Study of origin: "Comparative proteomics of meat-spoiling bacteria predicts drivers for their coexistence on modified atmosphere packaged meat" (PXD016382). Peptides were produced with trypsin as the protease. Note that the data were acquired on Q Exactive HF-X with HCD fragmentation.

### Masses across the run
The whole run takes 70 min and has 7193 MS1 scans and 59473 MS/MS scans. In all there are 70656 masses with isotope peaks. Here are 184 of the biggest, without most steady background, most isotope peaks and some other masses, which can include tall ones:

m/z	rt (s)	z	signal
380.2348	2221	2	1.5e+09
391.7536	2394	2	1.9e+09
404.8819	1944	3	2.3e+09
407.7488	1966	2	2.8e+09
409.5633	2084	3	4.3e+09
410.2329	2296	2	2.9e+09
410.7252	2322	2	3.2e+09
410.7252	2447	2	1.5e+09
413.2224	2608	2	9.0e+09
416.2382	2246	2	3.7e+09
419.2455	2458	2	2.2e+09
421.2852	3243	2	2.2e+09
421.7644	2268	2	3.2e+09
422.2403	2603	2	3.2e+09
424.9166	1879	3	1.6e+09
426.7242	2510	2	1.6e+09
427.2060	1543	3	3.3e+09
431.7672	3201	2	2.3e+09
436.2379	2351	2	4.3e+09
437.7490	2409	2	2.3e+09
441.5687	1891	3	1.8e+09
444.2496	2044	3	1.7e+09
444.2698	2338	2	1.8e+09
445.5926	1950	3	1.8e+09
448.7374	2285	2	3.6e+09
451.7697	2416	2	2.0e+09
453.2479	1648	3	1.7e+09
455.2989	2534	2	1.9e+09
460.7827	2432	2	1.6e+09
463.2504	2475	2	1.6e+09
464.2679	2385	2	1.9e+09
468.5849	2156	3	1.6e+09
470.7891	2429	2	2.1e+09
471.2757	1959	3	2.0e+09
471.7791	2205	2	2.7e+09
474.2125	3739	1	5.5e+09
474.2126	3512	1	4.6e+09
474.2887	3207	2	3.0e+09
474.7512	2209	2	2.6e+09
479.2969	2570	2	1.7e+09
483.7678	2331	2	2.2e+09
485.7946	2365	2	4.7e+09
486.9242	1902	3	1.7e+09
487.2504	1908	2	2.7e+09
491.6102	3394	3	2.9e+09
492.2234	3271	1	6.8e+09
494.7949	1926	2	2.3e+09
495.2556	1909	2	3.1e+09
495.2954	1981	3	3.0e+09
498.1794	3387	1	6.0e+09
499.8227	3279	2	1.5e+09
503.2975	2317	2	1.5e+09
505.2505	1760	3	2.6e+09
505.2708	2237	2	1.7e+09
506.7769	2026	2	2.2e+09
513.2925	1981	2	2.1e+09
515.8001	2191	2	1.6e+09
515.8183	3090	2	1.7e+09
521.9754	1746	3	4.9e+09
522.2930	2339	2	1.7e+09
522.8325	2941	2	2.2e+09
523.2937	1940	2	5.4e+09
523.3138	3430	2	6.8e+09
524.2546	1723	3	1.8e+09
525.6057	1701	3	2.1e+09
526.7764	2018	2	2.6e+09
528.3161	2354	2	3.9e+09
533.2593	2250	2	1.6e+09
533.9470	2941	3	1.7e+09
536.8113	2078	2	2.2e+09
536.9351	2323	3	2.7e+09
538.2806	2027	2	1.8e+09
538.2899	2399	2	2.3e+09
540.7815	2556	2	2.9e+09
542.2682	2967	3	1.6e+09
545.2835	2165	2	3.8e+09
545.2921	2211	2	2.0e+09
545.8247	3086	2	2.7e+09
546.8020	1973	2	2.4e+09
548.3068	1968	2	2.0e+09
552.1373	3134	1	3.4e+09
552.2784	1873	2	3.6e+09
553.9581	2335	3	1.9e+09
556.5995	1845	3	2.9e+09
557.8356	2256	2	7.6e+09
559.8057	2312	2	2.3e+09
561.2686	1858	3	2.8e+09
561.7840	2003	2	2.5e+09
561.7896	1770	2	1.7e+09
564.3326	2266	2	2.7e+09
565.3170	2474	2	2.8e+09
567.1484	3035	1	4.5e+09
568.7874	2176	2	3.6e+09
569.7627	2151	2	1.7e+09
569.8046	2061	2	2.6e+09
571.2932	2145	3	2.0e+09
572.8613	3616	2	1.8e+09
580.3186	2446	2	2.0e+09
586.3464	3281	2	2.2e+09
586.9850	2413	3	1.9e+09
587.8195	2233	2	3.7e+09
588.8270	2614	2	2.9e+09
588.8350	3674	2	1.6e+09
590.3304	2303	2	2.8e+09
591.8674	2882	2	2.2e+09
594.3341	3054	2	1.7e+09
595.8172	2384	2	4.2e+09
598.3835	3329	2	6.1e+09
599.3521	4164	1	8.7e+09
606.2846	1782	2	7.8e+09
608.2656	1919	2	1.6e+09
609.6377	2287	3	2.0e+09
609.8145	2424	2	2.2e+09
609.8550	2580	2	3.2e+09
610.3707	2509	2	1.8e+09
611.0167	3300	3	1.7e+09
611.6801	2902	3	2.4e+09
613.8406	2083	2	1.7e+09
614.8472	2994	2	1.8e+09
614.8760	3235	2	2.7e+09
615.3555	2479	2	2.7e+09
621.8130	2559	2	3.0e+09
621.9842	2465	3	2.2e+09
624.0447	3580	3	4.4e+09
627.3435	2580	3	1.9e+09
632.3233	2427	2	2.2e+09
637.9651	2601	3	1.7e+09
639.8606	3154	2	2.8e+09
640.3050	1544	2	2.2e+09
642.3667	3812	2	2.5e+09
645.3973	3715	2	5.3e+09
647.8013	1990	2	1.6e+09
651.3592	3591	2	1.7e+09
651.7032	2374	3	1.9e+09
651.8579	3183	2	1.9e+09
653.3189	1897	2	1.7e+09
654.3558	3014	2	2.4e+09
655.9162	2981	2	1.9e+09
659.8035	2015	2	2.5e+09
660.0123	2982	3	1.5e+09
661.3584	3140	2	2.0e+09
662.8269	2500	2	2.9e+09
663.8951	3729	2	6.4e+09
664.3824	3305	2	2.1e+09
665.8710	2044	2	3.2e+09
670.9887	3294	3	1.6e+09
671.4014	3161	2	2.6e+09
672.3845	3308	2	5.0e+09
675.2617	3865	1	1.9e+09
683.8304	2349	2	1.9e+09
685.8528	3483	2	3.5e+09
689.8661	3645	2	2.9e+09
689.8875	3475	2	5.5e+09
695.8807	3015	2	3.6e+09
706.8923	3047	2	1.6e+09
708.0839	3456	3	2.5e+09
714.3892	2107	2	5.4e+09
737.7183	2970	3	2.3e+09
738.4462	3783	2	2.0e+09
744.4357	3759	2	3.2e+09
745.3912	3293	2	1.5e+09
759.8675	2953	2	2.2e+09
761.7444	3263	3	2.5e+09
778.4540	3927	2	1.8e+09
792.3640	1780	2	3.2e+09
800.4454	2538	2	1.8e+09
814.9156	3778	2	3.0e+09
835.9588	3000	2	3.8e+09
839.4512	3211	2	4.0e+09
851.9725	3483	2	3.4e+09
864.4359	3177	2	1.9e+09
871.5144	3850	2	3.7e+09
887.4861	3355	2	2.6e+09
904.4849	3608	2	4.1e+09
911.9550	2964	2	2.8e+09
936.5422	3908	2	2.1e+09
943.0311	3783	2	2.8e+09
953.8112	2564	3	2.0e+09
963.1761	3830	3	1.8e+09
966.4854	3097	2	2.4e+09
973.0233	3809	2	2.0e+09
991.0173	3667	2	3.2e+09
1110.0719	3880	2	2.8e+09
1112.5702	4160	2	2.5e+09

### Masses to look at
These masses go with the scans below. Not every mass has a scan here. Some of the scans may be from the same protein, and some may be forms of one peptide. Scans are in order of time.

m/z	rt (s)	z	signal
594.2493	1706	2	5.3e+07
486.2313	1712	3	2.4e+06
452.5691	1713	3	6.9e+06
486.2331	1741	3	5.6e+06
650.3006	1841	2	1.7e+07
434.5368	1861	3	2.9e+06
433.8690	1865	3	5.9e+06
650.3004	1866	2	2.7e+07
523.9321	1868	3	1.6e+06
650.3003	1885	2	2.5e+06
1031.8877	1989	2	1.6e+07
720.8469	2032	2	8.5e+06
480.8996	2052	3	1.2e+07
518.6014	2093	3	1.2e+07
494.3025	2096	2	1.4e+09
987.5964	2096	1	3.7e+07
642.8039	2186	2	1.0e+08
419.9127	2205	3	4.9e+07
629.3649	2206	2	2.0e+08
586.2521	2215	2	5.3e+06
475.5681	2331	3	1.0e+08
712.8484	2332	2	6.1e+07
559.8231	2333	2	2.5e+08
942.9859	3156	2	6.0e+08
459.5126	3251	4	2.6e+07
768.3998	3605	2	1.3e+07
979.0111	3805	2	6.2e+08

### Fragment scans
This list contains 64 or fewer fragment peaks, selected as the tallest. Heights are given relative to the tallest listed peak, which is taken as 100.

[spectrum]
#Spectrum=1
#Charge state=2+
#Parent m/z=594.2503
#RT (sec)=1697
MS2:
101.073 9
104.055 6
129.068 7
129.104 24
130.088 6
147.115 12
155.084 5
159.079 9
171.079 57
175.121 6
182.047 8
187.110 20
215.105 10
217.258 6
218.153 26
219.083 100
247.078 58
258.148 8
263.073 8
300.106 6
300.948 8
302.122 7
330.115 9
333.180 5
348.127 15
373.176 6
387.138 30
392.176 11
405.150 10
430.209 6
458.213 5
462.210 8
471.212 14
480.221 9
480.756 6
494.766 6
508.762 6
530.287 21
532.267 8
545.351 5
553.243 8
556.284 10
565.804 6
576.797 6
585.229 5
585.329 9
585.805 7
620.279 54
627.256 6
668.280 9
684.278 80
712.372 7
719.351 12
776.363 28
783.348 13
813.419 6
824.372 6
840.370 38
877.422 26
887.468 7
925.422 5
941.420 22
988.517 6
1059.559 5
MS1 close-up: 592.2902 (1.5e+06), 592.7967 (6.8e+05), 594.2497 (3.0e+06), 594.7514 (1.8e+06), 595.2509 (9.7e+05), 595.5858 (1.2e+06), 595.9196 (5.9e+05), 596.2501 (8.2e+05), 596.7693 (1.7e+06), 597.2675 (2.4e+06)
Sequence: DMTGVGM[Oxidation]M[Oxidation]DAK
Confidence: firm, 99%
Ion assignments: a2 219.083 | y6 684.278 | b2 247.078 | y6-64 620.279 | y8 840.370 | b4-18 387.138 | y2 218.153 | y9-64 877.422 | y1-18 129.104 | y9 941.420 | b3 348.127 | y9^2+ 471.212 | y7 783.348 | y1 147.115 | y7-64 719.351 | y7^2+ 392.176 | b4 405.150 | int. TG 159.079 | y4 480.221 | b3-18 330.115 | int. TGV 258.148 | y4-18 462.210 | int. M[Oxidation]D 263.073 | y5 627.256 | imm(M) 104.055 | y1-17 130.088 | y3 333.180

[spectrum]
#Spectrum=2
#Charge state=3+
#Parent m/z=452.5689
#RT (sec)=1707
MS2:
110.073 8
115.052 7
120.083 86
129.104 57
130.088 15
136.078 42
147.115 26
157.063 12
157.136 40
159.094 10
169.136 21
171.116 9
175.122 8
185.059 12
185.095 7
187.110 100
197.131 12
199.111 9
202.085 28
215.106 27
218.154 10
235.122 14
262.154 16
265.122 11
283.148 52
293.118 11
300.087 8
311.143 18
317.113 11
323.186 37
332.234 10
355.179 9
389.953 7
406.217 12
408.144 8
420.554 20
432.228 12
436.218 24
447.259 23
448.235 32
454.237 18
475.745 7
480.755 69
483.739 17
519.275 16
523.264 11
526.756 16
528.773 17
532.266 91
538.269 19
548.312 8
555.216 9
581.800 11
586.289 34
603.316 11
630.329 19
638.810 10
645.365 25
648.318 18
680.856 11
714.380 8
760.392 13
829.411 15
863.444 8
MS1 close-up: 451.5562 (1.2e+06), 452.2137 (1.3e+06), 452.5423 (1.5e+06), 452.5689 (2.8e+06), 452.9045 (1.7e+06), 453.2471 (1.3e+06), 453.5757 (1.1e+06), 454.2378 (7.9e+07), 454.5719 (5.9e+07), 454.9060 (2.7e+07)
Sequence: AIDHLREN[Deamidated]GMAK
Confidence: fair, 80%
Ion assignments: y1-18 129.104 | a2 157.136 | y10^2+ 586.289 | y1 147.115 | y9^2+ 528.773 | y1-17 130.088 | y4 406.217 | y2 218.154 | imm(H) 110.073 | b8^2+ 475.745

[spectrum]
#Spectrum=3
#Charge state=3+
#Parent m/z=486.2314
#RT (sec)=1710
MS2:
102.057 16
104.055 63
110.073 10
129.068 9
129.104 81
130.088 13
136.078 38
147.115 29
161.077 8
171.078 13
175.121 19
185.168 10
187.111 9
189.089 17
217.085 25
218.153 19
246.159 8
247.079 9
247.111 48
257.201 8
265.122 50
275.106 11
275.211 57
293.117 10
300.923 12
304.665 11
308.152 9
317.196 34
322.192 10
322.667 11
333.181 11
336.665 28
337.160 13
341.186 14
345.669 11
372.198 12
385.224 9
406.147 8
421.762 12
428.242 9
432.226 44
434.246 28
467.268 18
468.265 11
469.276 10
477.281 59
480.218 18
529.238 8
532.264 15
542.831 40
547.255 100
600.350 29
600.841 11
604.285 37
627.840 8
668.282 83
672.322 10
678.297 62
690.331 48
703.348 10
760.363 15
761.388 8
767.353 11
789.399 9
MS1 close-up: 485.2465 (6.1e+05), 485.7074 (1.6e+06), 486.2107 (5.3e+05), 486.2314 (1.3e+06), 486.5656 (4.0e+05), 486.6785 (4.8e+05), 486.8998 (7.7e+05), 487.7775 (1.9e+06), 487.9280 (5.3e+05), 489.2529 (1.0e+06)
Against scan 1, this peptide measures about 269.19 Da heavier. Shared peaks include that scan's y1, y2, y3 and y4.
Sequence: LRDM[Oxidation]TGVGMM[Oxidation]DAK
Confidence: good, 95%
Ion assignments: y6 668.282 | y1-18 129.104 | imm(M) 104.055 | b6 690.331 | y6-64 604.285 | y1 147.115 | b6-18^2+ 336.665 | y2 218.153 | y4 480.218 | b4 532.264 | b6-17^2+ 337.160 | y1-17 130.088 | b6^2+ 345.669 | b4-64 468.265 | y3 333.181 | y7 767.353 | b6-18 672.322 | y7-64 703.348 | b7 789.399 | b3 385.224 | b5-18^2+ 308.152
Probably mixed in: EYMDDAAR, charge 2, m/z 485.71; its peaks: y1 175.121 | y2 246.159 | b2 293.117 | y3 317.196 | y4 432.226 | y5 547.255 | y6 678.297

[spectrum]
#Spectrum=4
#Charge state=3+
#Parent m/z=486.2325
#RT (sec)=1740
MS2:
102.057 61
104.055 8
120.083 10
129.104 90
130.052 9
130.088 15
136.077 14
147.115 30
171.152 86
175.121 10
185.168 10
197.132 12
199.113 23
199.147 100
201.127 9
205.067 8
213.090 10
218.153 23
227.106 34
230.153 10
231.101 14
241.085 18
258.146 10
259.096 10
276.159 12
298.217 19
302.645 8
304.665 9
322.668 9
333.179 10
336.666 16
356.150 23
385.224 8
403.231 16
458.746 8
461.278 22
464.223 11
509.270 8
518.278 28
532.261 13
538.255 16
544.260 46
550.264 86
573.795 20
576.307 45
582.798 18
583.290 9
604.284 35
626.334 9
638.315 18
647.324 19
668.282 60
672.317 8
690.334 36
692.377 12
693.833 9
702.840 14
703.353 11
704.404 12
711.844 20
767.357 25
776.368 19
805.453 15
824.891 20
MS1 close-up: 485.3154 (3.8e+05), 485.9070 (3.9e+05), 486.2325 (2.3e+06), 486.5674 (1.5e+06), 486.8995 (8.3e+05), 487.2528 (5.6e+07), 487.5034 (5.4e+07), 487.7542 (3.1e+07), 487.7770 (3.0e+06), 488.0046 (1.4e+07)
The same precursor as scan 3 and at about the same time. A modification may sit on another residue here, which would move the fragments between the two sites. Shared peaks include scan 3's b3, b4, b6, y1, y2, y3, y6 and y7.
Sequence: LRDM[Oxidation]TGVGM[Oxidation]MDAK
Confidence: good, 90%
Competing matches: LRDM[Oxidation]TGVGMM[Oxidation]DAK - speculative, 5%
Ion assignments (first sequence): y1-18 129.104 | y6 668.282 | b6 690.334 | y6-64 604.284 | y1 147.115 | y7 767.357 | y2 218.153 | b6-18^2+ 336.666 | y1-17 130.088 | b4 532.261 | y7-64 703.353 | y4 464.223 | y3 333.179 | b6-64 626.334 | y2-17 201.127 | imm(M) 104.055 | b3 385.224 | b6-18 672.317

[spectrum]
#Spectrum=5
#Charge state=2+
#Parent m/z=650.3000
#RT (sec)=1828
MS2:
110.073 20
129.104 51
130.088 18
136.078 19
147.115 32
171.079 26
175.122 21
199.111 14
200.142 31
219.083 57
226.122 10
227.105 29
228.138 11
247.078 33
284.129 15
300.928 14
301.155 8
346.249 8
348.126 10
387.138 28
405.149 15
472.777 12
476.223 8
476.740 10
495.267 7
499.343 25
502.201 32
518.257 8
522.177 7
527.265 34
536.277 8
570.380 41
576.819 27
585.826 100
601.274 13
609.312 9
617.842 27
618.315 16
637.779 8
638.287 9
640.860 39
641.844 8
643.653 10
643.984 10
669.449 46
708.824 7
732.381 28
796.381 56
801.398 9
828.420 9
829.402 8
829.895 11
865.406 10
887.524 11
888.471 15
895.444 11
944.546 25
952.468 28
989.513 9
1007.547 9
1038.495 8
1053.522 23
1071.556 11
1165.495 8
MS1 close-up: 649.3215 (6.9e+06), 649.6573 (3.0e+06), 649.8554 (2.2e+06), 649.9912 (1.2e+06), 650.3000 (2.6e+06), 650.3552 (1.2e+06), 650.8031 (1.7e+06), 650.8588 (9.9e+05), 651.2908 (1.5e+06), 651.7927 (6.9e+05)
Compared with scan 1, the neutral mass is about 112.10 Da heavier. The peaks in common include scan 1's b2, b3, b4 and y1. Moved by the same mass, divided by the ion's charge: that scan's y6 to 796.381 (y7 here), y7 to 895.444 (y8 here), y8 to 952.468 (y9 here), y9 to 1053.522 (y10 here), y9^2+ to 527.265 (y10^2+ here).
Sequence: DMTGVGMM[Oxidation]DAKK
Confidence: tentative, 60%
Competing matches: DMTGVGM[Oxidation]MDAKK - tentative, 40%
Ion assignments (first sequence): a2 219.083 | y7 796.381 | y1-18 129.104 | y10^2+ 527.265 | b2 247.078 | y1 147.115 | b4-18 387.138 | y9 952.468 | y7-64 732.381 | y10 1053.522 | y1-17 130.088 | y9-64 888.471 | b4 405.149 | y8 895.444 | y9^2+ 476.740 | b3 348.126 | y3 346.249 | y10-18^2+ 518.257 | y10-64^2+ 495.267

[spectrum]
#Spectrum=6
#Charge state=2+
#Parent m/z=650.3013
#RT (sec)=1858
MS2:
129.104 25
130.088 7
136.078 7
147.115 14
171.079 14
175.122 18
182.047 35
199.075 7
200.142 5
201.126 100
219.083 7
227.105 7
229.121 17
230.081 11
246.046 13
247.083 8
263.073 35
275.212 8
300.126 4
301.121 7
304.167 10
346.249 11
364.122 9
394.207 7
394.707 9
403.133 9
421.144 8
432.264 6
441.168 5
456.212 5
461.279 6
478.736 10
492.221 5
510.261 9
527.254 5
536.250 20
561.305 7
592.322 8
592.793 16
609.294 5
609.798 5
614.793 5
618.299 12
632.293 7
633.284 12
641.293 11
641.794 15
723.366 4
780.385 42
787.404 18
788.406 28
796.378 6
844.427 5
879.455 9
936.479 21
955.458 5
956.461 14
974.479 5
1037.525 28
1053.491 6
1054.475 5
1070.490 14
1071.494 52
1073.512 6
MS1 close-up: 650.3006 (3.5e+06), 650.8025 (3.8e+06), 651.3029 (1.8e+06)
Sequence: DM[Oxidation]TGVGMMDAKK
Confidence: firm, 99%
Ion assignments: y7 780.385 | b2 263.073 | y10 1037.525 | y1-18 129.104 | y9 936.479 | parent-18^2+ iso1 641.794 | y1 147.115 | parent-64^2+ 618.299 | parent-18^2+ 641.293 | y3 346.249 | b4-18 403.133 | y8 879.455 | y10-18^2+ 510.261 | b3 364.122 | y5 592.322 | b4 421.144 | y2 275.212 | b2-64 199.075 | y1-17 130.088 | y4 461.279 | b5-64 456.212 | b3-64 300.126 | y6 723.366

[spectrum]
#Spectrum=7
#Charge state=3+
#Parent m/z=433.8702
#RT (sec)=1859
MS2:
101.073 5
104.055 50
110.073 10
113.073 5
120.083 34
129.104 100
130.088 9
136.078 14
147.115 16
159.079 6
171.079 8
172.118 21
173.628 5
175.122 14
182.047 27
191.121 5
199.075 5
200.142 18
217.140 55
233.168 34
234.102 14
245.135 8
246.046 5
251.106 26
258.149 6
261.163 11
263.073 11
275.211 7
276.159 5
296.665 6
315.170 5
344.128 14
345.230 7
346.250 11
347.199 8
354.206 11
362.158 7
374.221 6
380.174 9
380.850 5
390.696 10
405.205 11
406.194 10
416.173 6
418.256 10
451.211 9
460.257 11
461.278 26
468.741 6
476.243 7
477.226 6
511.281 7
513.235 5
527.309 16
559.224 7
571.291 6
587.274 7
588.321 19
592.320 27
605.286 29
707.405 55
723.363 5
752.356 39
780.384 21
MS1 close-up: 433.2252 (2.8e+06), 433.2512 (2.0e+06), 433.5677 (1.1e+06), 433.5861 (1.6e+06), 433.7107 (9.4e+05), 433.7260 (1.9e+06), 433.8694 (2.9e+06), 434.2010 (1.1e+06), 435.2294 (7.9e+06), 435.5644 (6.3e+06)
The same neutral mass as scan 6, in a different charge state and at about the same time. Shared peaks include that scan's b2, y1, y2, y3, y4, y5, y6 and y7.
Sequence: DM[Oxidation]TGVGMMDAKK
Confidence: firm, 99%
Ion assignments: y1-18 129.104 | imm(M) 104.055 | y5 592.320 | y4 461.278 | y7 780.384 | y1 147.115 | b2 263.073 | y3 346.250 | y7^2+ 390.696 | y1-17 130.088 | y2 275.211 | b6-18 559.224 | y5^2+ 296.665 | y9^2+ 468.741 | int. TGV 258.149 | b2-64 199.075 | b6-64 513.235 | y3^2+ 173.628 | int. DAK 315.170 | y6 723.363

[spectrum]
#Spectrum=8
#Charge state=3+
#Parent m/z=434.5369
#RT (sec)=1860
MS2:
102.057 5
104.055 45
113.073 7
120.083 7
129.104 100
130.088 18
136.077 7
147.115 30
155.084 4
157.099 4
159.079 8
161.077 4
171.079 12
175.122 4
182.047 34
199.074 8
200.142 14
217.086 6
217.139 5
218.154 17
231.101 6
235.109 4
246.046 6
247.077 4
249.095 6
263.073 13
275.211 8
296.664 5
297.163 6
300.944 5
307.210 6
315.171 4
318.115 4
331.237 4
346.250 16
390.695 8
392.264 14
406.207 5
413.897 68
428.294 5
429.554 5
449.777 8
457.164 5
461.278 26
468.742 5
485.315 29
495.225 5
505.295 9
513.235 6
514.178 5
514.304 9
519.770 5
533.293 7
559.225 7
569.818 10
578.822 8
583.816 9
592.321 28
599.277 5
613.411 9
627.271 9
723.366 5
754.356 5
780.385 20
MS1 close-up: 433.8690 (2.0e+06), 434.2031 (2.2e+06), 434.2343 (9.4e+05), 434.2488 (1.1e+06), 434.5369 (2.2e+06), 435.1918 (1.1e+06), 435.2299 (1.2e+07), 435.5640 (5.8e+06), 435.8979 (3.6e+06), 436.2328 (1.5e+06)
Sequence: DM[Oxidation]TGVGMMDAKK with an M+2 precursor
Confidence: firm, 99%
Ion assignments: y1-18 129.104 | imm(M) 104.055 | y1 147.115 | y5 592.321 | y4 461.278 | y7 780.385 | y1-17 130.088 | y3 346.250 | b2 263.073 | y2 275.211 | y7^2+ 390.695 | b2-64 199.074 | b6-18 559.225 | y5^2+ iso1 297.163 | b6-64 513.235 | y5^2+ 296.664 | y9^2+ 468.742 | y6 723.366 | int. MDA 318.115 | int. DAK 315.171

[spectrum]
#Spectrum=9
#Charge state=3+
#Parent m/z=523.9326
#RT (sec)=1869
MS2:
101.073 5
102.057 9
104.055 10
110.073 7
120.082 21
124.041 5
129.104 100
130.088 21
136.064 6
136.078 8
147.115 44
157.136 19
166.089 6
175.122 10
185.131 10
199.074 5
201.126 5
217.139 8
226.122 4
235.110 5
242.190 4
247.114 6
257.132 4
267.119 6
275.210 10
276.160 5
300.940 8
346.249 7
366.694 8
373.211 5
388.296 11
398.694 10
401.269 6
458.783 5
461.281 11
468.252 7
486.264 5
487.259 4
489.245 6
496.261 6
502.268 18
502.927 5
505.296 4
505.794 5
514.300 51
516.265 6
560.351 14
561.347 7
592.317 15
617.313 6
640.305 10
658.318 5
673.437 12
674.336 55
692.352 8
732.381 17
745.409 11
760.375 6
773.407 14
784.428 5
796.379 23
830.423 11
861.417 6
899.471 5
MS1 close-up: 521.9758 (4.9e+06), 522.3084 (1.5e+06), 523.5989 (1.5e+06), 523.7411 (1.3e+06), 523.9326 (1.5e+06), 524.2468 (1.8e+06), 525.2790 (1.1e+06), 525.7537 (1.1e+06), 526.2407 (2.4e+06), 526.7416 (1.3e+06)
Sequence: LRDMTGVGM[Oxidation]MDAKK with an M+1 precursor
Confidence: good, 95%
Competing matches: LRDMTGVGMM[Oxidation]DAKK with an M+1 precursor - speculative, 5%
Ion assignments (first sequence): y1-18 129.104 | b6 674.336 | y1 147.115 | y7 796.379 | y1-17 130.088 | y7-64 732.381 | y5 592.317 | b7 773.407 | a7 745.409 | b8 830.423 | y4 461.281 | y7^2+ 398.694 | y2 275.210 | imm(M) 104.055 | y7-64^2+ 366.694 | y3 346.249 | b4 516.265 | b5 617.313

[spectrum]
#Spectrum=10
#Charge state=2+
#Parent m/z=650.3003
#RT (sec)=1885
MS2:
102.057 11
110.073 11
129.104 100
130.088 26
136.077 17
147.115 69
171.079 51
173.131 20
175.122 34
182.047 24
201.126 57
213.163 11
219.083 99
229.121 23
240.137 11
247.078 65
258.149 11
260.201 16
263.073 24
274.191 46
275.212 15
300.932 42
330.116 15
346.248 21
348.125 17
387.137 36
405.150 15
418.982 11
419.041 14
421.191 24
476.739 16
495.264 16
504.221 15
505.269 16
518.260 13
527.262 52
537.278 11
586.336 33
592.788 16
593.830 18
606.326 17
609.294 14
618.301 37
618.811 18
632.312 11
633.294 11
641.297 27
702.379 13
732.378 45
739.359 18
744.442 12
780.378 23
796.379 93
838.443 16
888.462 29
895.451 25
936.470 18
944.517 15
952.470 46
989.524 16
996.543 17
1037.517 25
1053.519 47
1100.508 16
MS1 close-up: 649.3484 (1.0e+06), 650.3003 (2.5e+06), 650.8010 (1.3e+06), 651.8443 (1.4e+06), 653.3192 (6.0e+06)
Same precursor as scan 6 and at about the same time. A modification may sit on another residue here, which would move the fragments between the two sites. The peaks in common include scan 6's y1, y2 and y3.
Sequence: DMTGVGMM[Oxidation]DAKK
Confidence: fair, 70%
Competing matches: DMTGVGM[Oxidation]MDAKK - speculative, 30%
Ion assignments (first sequence): y1-18 129.104 | a2 219.083 | y7 796.379 | y1 147.115 | b2 247.078 | y10^2+ 527.262 | y10 1053.519 | y9 952.470 | y7-64 732.378 | parent-64^2+ 618.301 | b4-18 387.137 | parent-18^2+ 641.297 | y1-17 130.088 | y8 895.451 | int. M[Oxidation]D 263.073 | y3 346.248 | y6 739.359 | b3 348.125 | y9^2+ 476.739 | y11^2+ 592.788 | y10-64^2+ 495.264 | y10-64 989.524 | b4 405.150 | b5 504.221 | b3-18 330.116 | y2 275.212 | y10-18^2+ 518.260 | int. TGV 258.149 | int. TGV-18 240.137

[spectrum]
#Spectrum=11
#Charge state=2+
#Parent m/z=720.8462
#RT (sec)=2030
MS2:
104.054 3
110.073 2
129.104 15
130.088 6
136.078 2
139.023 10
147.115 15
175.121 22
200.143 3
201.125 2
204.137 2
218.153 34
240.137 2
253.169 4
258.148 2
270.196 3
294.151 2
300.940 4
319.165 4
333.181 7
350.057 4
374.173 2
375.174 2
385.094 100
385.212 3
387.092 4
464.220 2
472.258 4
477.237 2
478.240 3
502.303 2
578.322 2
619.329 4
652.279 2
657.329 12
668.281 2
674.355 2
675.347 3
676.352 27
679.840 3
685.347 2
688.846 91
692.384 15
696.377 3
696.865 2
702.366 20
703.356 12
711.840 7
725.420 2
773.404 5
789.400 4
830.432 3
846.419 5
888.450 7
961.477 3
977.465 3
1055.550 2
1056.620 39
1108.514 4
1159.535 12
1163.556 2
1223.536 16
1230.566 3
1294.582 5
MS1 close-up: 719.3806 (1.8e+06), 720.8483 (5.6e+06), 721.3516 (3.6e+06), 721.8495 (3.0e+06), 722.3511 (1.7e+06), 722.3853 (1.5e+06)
Compared with scan 3, the neutral mass is about 15.99 Da lighter. The peaks in common include that scan's y1, y2, y3 and y6. Moved by the same mass: scan 3's b7 to 773.404, y4 to 464.220.
Sequence: LRDMTGVGM[Oxidation]MDAK
Confidence: tentative, 60%
Competing matches: LRDM[Oxidation]TGVGMMDAK - speculative, 35%
Ion assignments (first sequence): parent-64^2+ 688.846 | y2 218.153 | b11 1223.536 | y1 147.115 | y1-18 129.104 | b11-64 1159.535 | y7-64 703.356 | y3 333.181 | parent-18^2+ 711.840 | y1-17 130.088 | b12 1294.582 | b7 773.404 | b2-17 253.169 | b10 1108.514 | y2-18 200.143 | imm(M) 104.054 | b2 270.196 | b9 977.465 | b8 830.432 | y6 668.281 | y4 464.220 | y7-18^2+ 375.174 | int. TGV-18 240.137 | int. TGV 258.148 | y2-17 201.125

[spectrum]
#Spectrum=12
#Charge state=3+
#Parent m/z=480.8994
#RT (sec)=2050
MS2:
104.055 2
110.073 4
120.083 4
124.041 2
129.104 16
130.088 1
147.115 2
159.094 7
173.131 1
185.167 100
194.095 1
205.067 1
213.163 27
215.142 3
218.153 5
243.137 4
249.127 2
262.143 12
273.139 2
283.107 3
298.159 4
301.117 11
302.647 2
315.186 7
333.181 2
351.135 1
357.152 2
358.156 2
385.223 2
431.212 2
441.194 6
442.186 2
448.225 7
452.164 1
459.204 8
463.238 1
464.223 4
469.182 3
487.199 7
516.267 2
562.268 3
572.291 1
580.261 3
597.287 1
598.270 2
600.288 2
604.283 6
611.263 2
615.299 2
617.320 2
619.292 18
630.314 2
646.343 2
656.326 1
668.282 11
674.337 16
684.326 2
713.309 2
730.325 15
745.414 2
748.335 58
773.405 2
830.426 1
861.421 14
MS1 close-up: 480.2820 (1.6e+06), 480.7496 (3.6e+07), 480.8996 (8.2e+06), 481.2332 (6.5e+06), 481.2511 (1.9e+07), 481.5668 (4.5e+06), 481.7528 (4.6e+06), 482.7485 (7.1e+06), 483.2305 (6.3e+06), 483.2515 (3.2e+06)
Compared with scan 3, this peptide measures about 16.00 Da lighter. Shared peaks include that scan's b3, y1, y2, y3 and y6. Moved by the same mass: scan 3's b4 to 516.267, b6 to 674.337, b7 to 773.405, y4 to 464.223.
Sequence: LRDMTGVGM[Oxidation]MDAK
Confidence: good, 85%
Competing matches: LRDMTGVGMM[Oxidation]DAK - speculative, 5%
Ion assignments (first sequence): b6 674.337 | y1-18 129.104 | y9-64 861.421 | y6 668.282 | y6-64 604.283 | y2 218.153 | y4 464.223 | b3 385.223 | b4 516.267 | y3 333.181 | y1 147.115 | b7 773.405 | a7 745.414 | y5 611.263 | b5 617.320 | b5-17 600.288 | imm(M) 104.055 | a6 646.343 | b6-18 656.326 | y1-17 130.088 | b8 830.426

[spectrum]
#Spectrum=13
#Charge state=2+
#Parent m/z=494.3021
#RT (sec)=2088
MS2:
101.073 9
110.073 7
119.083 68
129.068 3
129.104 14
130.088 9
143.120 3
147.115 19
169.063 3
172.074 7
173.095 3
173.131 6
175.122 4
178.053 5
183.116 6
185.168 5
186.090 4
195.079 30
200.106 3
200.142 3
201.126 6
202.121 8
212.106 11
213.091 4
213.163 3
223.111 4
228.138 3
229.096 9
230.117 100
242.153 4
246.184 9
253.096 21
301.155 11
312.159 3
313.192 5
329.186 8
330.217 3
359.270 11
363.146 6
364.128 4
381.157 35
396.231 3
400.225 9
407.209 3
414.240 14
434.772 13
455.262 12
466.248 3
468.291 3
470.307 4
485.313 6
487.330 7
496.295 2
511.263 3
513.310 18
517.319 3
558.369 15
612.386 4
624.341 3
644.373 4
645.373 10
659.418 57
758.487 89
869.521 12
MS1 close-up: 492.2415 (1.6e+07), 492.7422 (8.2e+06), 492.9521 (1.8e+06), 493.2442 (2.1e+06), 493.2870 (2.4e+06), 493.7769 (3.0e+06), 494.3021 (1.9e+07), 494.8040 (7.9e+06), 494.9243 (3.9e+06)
Sequence: TQVTAQLVK
Confidence: firm, 99%
Ion assignments: b2 230.117 | y7 758.487 | y6 659.418 | y1 147.115 | y5 558.369 | y1-18 129.104 | int. TAQL 414.240 | y8-18^2+ 434.772 | y8-17 869.521 | int. TAQ 301.155 | b2-18 212.106 | y3 359.270 | y2 246.184 | int. QVTA 400.225 | imm(Q) 101.073 | y1-17 130.088 | a2 202.121 | b3 329.186 | y4 487.330 | int. VT 201.126 | int. VT-18 183.116 | int. VT-28 173.131 | int. LV-28 185.168 | int. AQL 313.192 | b2-17 213.091 | int. QL 242.153 | y4-17 470.307 | int. QV-28 200.142 | int. AQ 200.106 | b3-17 312.159 | int. QV 228.138 | int. TA 173.095 | int. LV 213.163

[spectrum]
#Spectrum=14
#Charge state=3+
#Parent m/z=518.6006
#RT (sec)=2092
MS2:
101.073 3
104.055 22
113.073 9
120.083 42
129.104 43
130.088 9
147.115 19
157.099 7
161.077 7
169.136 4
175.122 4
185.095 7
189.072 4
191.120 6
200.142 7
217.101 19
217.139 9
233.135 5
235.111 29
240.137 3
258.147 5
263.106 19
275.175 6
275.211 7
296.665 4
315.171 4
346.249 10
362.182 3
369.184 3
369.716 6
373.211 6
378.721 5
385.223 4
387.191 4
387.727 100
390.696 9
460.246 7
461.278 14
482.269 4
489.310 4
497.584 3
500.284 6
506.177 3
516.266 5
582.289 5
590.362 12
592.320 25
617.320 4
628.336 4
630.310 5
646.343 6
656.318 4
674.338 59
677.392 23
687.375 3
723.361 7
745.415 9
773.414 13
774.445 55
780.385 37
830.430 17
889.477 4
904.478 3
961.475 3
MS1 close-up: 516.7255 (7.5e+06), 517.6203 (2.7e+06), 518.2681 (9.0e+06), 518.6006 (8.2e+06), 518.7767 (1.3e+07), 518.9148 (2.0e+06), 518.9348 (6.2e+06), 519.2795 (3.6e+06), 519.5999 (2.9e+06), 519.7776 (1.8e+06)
Sequence: LRDMTGVGMMDAKK with an M+1 precursor
Confidence: firm, 99%
Ion assignments: b6 674.338 | y1-18 129.104 | y7 780.385 | y5 592.320 | imm(M) 104.055 | y1 147.115 | b8 830.430 | y4 461.278 | b7 773.414 | y3 346.249 | y1-17 130.088 | a7 745.415 | y7^2+ 390.696 | y6 723.361 | y2 275.211 | a6 646.343 | int. TGV 258.147 | b4 516.266 | b5 617.320 | y5^2+ 296.665 | int. DAK 315.171 | b3 385.223 | b9 961.475 | int. TGV-18 240.137 | y6^2+ 362.182

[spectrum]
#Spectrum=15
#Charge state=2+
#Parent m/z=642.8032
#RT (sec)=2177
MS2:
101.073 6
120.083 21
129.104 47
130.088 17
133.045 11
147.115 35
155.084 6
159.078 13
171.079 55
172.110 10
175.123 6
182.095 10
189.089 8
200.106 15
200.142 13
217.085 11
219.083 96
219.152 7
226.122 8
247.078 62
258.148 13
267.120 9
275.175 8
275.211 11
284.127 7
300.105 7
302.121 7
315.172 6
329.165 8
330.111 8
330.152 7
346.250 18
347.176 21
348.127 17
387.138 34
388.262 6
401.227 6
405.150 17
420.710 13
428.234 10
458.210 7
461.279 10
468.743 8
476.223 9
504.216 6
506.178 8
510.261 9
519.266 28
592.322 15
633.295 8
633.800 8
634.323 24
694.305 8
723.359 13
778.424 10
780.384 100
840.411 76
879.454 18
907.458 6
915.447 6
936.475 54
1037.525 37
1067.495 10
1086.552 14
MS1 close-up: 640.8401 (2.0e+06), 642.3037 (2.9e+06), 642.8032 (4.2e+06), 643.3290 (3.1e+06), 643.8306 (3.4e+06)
Sequence: DMTGVGMMDAKK with an M+1 precursor
Confidence: firm, 99%
Ion assignments: y7 780.384 | a2 219.083 | b2 247.078 | y9 936.475 | y1-18 129.104 | y10 1037.525 | y1 147.115 | b4-18 387.138 | y10^2+ 519.266 | y3 346.250 | y8 879.454 | b4 405.150 | b3 348.127 | y1-17 130.088 | y5 592.322 | int. AK 200.142 | y6 723.359 | int. TGV 258.148 | int. TG 159.078 | y2 275.211 | y4 461.279 | a5 476.223 | y10-18^2+ 510.261 | parent-18^2+ iso1 633.800 | parent-18^2+ 633.295 | y9^2+ 468.743 | b5 504.216 | int. DAK 315.172

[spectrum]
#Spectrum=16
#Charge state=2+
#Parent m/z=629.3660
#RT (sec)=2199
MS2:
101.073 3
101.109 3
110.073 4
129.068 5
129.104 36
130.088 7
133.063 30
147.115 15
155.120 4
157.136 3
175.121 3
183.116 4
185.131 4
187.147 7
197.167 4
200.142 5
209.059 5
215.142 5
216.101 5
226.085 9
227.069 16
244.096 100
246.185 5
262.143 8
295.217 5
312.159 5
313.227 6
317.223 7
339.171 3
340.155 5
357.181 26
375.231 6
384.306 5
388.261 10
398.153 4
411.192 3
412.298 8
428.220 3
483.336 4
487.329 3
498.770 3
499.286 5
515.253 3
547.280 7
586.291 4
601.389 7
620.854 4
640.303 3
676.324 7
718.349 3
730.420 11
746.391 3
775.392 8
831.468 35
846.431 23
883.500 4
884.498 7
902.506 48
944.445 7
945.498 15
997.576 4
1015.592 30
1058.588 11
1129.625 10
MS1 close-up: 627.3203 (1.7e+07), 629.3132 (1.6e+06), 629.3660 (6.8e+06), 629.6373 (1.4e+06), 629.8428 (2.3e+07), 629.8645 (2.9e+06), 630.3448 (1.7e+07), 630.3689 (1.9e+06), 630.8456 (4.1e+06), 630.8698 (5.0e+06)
Sequence: KALVAVEGDIDK
Confidence: firm, 99%
Ion assignments: y1-18 129.104 | y8 846.431 | y1 147.115 | y9 945.498 | y10 1058.588 | y11 1129.625 | y7 775.392 | b4 412.298 | y2 262.143 | y5 547.280 | y6 676.324 | y1-17 130.088 | y3 375.231 | b3 313.227 | b2 200.142 | b3-18 295.217 | b9 883.500 | parent-17^2+ 620.854 | b2-17 183.116 | b5 483.336 | a1 101.109
Probably mixed in: DQLATENVAAVK, charge 2, m/z 629.84; its peaks: b2 244.096 | y2 246.185 | y3 317.223 | b3 357.181 | y4 388.261 | b4 428.220 | y5 487.329 | y7 730.420 | y8 831.468 | y9 902.506 | y10 1015.592

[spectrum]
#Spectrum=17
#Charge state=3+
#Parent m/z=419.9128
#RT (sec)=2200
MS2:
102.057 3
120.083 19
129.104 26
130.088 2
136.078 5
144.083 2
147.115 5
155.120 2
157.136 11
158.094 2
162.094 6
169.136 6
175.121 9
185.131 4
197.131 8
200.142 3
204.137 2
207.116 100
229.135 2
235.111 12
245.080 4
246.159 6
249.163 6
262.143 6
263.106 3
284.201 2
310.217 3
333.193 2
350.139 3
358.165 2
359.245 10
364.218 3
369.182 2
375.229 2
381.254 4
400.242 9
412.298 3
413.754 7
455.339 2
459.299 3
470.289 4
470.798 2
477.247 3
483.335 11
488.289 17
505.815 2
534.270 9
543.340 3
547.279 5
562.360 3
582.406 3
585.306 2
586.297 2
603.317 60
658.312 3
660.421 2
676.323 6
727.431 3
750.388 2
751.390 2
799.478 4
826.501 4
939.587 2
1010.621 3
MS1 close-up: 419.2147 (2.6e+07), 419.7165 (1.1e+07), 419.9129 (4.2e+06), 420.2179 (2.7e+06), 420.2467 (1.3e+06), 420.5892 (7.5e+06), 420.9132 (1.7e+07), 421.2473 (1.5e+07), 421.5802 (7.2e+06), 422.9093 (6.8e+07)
The same neutral mass as scan 16, in a different charge state and at about the same time. Recurring here: scan 16's b2, b4, b5, y1, y2, y3, y5 and y6.
Sequence: KALVAVEGDIDK
Confidence: good, 90%
Ion assignments: y1-18 129.104 | b5 483.335 | y2 262.143 | y6 676.323 | y5 547.279 | y1 147.115 | imm(E) 102.057 | b4 412.298 | b2 200.142 | y6-18 658.312 | b6 582.406 | y3 375.229 | y1-17 130.088 | a5 455.339
Probably mixed in: SFDELAR, charge 2, m/z 419.21; its peaks: y1 175.121 | b2 235.111 | y2 246.159 | b3 350.139 | y3 359.245 | y4 488.289 | y5 603.317 | y6 750.388

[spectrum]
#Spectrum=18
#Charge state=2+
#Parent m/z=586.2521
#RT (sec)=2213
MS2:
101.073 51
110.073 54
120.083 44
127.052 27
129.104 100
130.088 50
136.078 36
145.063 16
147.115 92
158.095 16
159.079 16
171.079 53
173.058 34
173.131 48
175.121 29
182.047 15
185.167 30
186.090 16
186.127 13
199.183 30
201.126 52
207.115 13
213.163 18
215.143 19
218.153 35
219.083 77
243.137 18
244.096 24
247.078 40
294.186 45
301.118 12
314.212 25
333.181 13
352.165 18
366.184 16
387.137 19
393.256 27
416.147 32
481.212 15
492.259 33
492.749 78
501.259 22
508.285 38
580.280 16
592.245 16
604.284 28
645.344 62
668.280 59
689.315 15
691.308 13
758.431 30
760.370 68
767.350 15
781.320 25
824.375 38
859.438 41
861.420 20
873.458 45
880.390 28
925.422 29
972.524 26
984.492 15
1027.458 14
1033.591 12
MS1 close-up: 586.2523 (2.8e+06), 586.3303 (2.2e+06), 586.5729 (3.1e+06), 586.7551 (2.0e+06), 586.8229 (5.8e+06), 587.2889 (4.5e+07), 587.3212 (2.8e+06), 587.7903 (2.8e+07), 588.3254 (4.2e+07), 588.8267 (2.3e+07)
Compared with scan 1, this peptide measures about 16.00 Da lighter. The peaks in common include scan 1's b2, y1, y2 and y3. Shifted by that mass: that scan's y6 to 668.280, y7 to 767.350, y8 to 824.375, y9 to 925.422.
Sequence: DMTGVGM[Oxidation]MDAK
Confidence: tentative, 55%
Competing matches: DMTGVGMM[Oxidation]DAK - tentative, 45%
Ion assignments (first sequence): y1-18 129.104 | y1 147.115 | a2 219.083 | y6 668.280 | y2-17 201.126 | y1-17 130.088 | b2 247.078 | y8 824.375 | y2 218.153 | y9 925.422 | y6-64 604.284 | y9-64 861.420 | b4-18 387.137 | y7 767.350 | y3 333.181
Probably mixed in: SIIVAQEAADR, charge 2, m/z 586.83; its peaks: y1 175.121 | b3 314.212 | y7 760.370 | y8 859.438 | y9 972.524

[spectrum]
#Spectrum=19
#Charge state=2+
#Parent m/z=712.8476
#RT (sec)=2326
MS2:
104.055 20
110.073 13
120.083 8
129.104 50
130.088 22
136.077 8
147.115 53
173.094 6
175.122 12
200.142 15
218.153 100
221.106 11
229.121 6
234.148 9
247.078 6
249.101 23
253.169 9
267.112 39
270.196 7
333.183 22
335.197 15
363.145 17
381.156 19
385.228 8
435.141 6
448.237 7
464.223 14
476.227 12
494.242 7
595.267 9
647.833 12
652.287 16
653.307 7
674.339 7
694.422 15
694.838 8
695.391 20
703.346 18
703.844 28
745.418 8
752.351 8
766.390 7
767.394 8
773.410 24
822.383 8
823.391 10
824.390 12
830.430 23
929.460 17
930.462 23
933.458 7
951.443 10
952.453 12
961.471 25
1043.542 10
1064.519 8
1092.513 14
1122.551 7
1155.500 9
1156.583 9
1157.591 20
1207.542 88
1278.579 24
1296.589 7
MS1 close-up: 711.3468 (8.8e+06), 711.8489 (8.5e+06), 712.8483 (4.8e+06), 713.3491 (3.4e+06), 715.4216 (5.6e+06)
Relative to scan 12, the neutral mass is about 16.00 Da lighter. Recurring here: scan 12's b3, b6, b7, b8, y1, y2, y3 and y4. Shifted by that mass: scan 12's y5 to 595.267, y6 to 652.287.
Sequence: LRDMTGVGMMDAK
Confidence: firm, 99%
Ion assignments: y2 218.153 | b11 1207.542 | y1 147.115 | y1-18 129.104 | parent-18^2+ 703.844 | b9 961.471 | b12 1278.579 | b7 773.410 | b8 830.430 | y3 333.183 | y1-17 130.088 | imm(M) 104.055 | y6 652.287 | y2-18 200.142 | b10 1092.513 | y4 464.223 | b2-17 253.169 | y11 1155.500 | y5 595.267 | a7 745.418 | b3 385.228 | a10 1064.519 | b6 674.339 | b2 270.196 | int. GMMD 435.141 | int. DM 247.078

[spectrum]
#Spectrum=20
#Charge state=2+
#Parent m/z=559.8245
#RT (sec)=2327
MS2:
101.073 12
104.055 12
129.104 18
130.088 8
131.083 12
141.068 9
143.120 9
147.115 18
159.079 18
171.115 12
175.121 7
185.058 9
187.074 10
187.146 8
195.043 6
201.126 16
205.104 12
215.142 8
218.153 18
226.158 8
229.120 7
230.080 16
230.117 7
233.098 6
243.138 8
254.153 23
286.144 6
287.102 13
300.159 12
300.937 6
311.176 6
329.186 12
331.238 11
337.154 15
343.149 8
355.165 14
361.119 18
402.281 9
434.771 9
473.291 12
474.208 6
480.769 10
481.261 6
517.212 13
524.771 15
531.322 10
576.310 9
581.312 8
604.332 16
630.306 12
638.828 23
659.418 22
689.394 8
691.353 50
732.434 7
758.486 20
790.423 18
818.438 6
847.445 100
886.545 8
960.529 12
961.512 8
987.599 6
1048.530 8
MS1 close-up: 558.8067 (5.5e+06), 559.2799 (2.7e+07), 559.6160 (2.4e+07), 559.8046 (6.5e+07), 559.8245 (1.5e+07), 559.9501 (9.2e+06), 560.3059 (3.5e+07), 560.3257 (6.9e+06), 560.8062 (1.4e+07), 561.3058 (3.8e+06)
Compared with scan 13, this peptide measures about 131.04 Da heavier. The peaks in common include scan 13's y1, y6 and y7.
Sequence: MTQVTAQLVK
Confidence: firm, 99%
Ion assignments: y6 659.418 | y7 758.486 | y1-18 129.104 | y1 147.115 | imm(M) 104.055 | a2 205.104 | imm(Q) 101.073 | y8-18^2+ 434.771 | y1-17 130.088 | y8 886.545 | b3-18 343.149 | b2 233.098 | y9 987.599
Probably mixed in: GTIGVC[Carbamidomethyl]EAIAK, charge 2, m/z 559.81; its peaks: b2 159.079 | y2 218.153 | b4 329.186 | y3 331.238 | y5 531.322 | y6 691.353 | y7 790.423 | y8 847.445 | y9 960.529

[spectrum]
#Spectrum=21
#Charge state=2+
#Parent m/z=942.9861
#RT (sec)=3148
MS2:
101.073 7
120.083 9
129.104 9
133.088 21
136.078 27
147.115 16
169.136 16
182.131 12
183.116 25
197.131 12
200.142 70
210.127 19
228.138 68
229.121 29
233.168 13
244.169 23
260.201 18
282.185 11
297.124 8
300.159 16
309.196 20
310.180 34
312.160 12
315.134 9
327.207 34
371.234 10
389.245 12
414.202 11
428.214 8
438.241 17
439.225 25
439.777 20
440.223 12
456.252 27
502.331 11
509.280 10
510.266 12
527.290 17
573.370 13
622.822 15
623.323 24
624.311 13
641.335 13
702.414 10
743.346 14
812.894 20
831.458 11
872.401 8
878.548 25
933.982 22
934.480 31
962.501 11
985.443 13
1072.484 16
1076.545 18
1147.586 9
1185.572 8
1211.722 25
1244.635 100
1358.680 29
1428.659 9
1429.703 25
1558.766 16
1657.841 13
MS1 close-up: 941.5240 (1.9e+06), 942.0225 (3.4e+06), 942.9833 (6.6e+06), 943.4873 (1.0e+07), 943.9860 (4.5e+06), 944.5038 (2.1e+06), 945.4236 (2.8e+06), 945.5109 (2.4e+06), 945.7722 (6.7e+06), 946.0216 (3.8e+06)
Sequence: QVVEANPANMEEALEIK
Confidence: firm, 99%
Ion assignments: y11 1244.635 | a2 200.142 | b2 228.138 | b3 327.207 | b3-17 310.180 | parent-17^2+ 934.480 | int. VE 229.121 | y12 1358.680 | b4 456.252 | b4-17 439.225 | b6-18 623.323 | parent-18^2+ 933.982 | b3-18 309.196 | b2-18 210.127 | y9 1076.545 | y2 260.201 | b4-18 438.241 | b5 527.290 | int. VEA 300.159 | y14 1558.766 | y1 147.115 | y11^2+ 622.822 | b6-17 624.311 | y5 573.370 | y15 1657.841 | b6 641.335 | y3 389.245 | b5-17 510.266 | int. VEAN 414.202 | y4 502.331 | y8 962.501 | y7 831.458 | b5-18 509.280 | y6 702.414 | y3-18 371.234 | y10 1147.586 | y1-18 129.104 | int. EAN 315.134 | int. EAN-18 297.124 | a1 101.073
Probably mixed in: FIPVDQLEAEGYGQYR, charge 2, m/z 942.97; its peaks: y7 872.401 | y9 1072.484 | y10 1185.572 | y12 1428.659

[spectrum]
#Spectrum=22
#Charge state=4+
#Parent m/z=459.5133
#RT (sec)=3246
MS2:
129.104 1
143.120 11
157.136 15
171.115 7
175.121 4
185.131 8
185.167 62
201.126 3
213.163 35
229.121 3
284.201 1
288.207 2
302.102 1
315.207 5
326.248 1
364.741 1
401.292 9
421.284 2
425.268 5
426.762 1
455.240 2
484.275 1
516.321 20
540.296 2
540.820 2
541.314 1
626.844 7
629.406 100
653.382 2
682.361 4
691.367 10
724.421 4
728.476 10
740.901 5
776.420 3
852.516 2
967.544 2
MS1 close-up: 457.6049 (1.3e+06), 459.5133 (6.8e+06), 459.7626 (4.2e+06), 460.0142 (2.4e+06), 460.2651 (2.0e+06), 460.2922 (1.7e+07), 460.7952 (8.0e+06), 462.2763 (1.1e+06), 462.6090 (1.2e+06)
Sequence: ALVAVEGDIDKAIDHLR
Confidence: firm, 99%
Ion assignments: a2 157.136 | y12^2+ 691.367 | b2 185.131 | y11^2+ 626.844 | y13^2+ 740.901 | y3 425.268 | y12-18^2+ 682.361 | y1 175.121 | y6 724.421 | y14^2+ 776.420 | y2 288.207 | y4 540.296 | y5 653.382 | y9^2+ 540.820 | y8 967.544 | y7 852.516 | b3 284.201 | y7^2+ 426.762 | y8^2+ 484.275 | int. EGD 302.102

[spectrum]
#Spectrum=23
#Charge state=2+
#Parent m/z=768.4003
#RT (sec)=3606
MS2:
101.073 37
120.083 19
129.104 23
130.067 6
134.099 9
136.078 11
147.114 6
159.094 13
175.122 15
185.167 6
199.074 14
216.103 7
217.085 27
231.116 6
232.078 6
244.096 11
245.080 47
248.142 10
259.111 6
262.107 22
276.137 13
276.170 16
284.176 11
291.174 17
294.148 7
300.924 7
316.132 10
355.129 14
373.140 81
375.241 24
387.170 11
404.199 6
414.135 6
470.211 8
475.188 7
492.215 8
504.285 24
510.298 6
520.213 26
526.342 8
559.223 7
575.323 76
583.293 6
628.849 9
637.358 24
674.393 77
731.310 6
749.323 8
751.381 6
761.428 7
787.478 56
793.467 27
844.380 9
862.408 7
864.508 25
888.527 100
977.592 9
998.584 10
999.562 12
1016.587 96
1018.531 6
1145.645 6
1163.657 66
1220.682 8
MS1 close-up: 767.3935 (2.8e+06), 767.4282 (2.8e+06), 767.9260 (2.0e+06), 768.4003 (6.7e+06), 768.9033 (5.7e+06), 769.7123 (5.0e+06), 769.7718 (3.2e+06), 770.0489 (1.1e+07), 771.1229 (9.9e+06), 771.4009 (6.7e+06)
Sequence: N[Deamidated]EQFQTLVAEVTR
Confidence: firm, 99%
Ion assignments: y8 888.527 | y9 1016.587 | b3 373.140 | y6 674.393 | y5 575.323 | y10 1163.657 | y7 787.478 | b2 245.080 | imm(Q) 101.073 | a2 217.085 | b4 520.213 | y4 504.285 | y11-18^2+ 637.358 | y3 375.241 | imm(F) 120.083 | y2 276.170 | y1 175.122 | b3-18 355.129 | int. QF 276.137 | y9-17 999.562 | y9-18 998.584 | int. QF-28 248.142 | a4 492.215 | b6 749.323 | b7 862.408 | int. QFQ 404.199 | y10-18 1145.645 | b6-18 731.310

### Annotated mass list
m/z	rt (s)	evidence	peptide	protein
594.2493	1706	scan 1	DMTGVGM[Oxidation]M[Oxidation]DAK	tsf
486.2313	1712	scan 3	LRDM[Oxidation]TGVGMM[Oxidation]DAK	tsf
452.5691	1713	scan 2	AIDHLREN[Deamidated]GMAK (uncertain)	tsf, if the peptide is right
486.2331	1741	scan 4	LRDM[Oxidation]TGVGM[Oxidation]MDAK (site uncertain)	tsf
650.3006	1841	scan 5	DMTGVGMM[Oxidation]DAKK (site uncertain)	tsf
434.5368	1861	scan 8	DM[Oxidation]TGVGMMDAKK with an M+2 precursor	tsf
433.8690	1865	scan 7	DM[Oxidation]TGVGMMDAKK	tsf
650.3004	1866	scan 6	DM[Oxidation]TGVGMMDAKK	tsf
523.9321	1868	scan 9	LRDMTGVGM[Oxidation]MDAKK with an M+1 precursor (site uncertain)	tsf
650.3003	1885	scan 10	DMTGVGMM[Oxidation]DAKK (site uncertain)	tsf
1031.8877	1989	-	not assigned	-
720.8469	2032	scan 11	LRDMTGVGM[Oxidation]MDAK (site uncertain)	tsf
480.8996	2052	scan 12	LRDMTGVGM[Oxidation]MDAK (site uncertain)	tsf
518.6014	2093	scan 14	LRDMTGVGMMDAKK with an M+1 precursor	tsf
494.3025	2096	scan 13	TQVTAQLVK	tsf
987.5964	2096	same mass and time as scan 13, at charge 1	TQVTAQLVK	tsf
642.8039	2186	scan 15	DMTGVGMMDAKK with an M+1 precursor	tsf
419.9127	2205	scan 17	KALVAVEGDIDK	tsf
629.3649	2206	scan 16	KALVAVEGDIDK	tsf
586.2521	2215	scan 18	DMTGVGM[Oxidation]MDAK (site uncertain)	tsf
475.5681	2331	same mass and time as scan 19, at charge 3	LRDMTGVGMMDAK	tsf
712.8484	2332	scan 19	LRDMTGVGMMDAK	tsf
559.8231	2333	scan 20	MTQVTAQLVK	tsf
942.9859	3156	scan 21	QVVEANPANMEEALEIK	tsf
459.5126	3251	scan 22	ALVAVEGDIDKAIDHLR	tsf
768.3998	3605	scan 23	N[Deamidated]EQFQTLVAEVTR	tsf
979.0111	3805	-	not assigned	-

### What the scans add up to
- Scans 1, 3, 4, 5, 6, 7, 8, 9, 10, 11, 12, 13, 14, 15, 16, 17, 18, 19, 20, 21, 22 and 23: 10 peptides of Elongation factor Ts (tsf, A0A2R8A0E4). These scans cover residues 1-10, 12-42 and 86-115 of its 293 residues. Scan 2 may belong here too.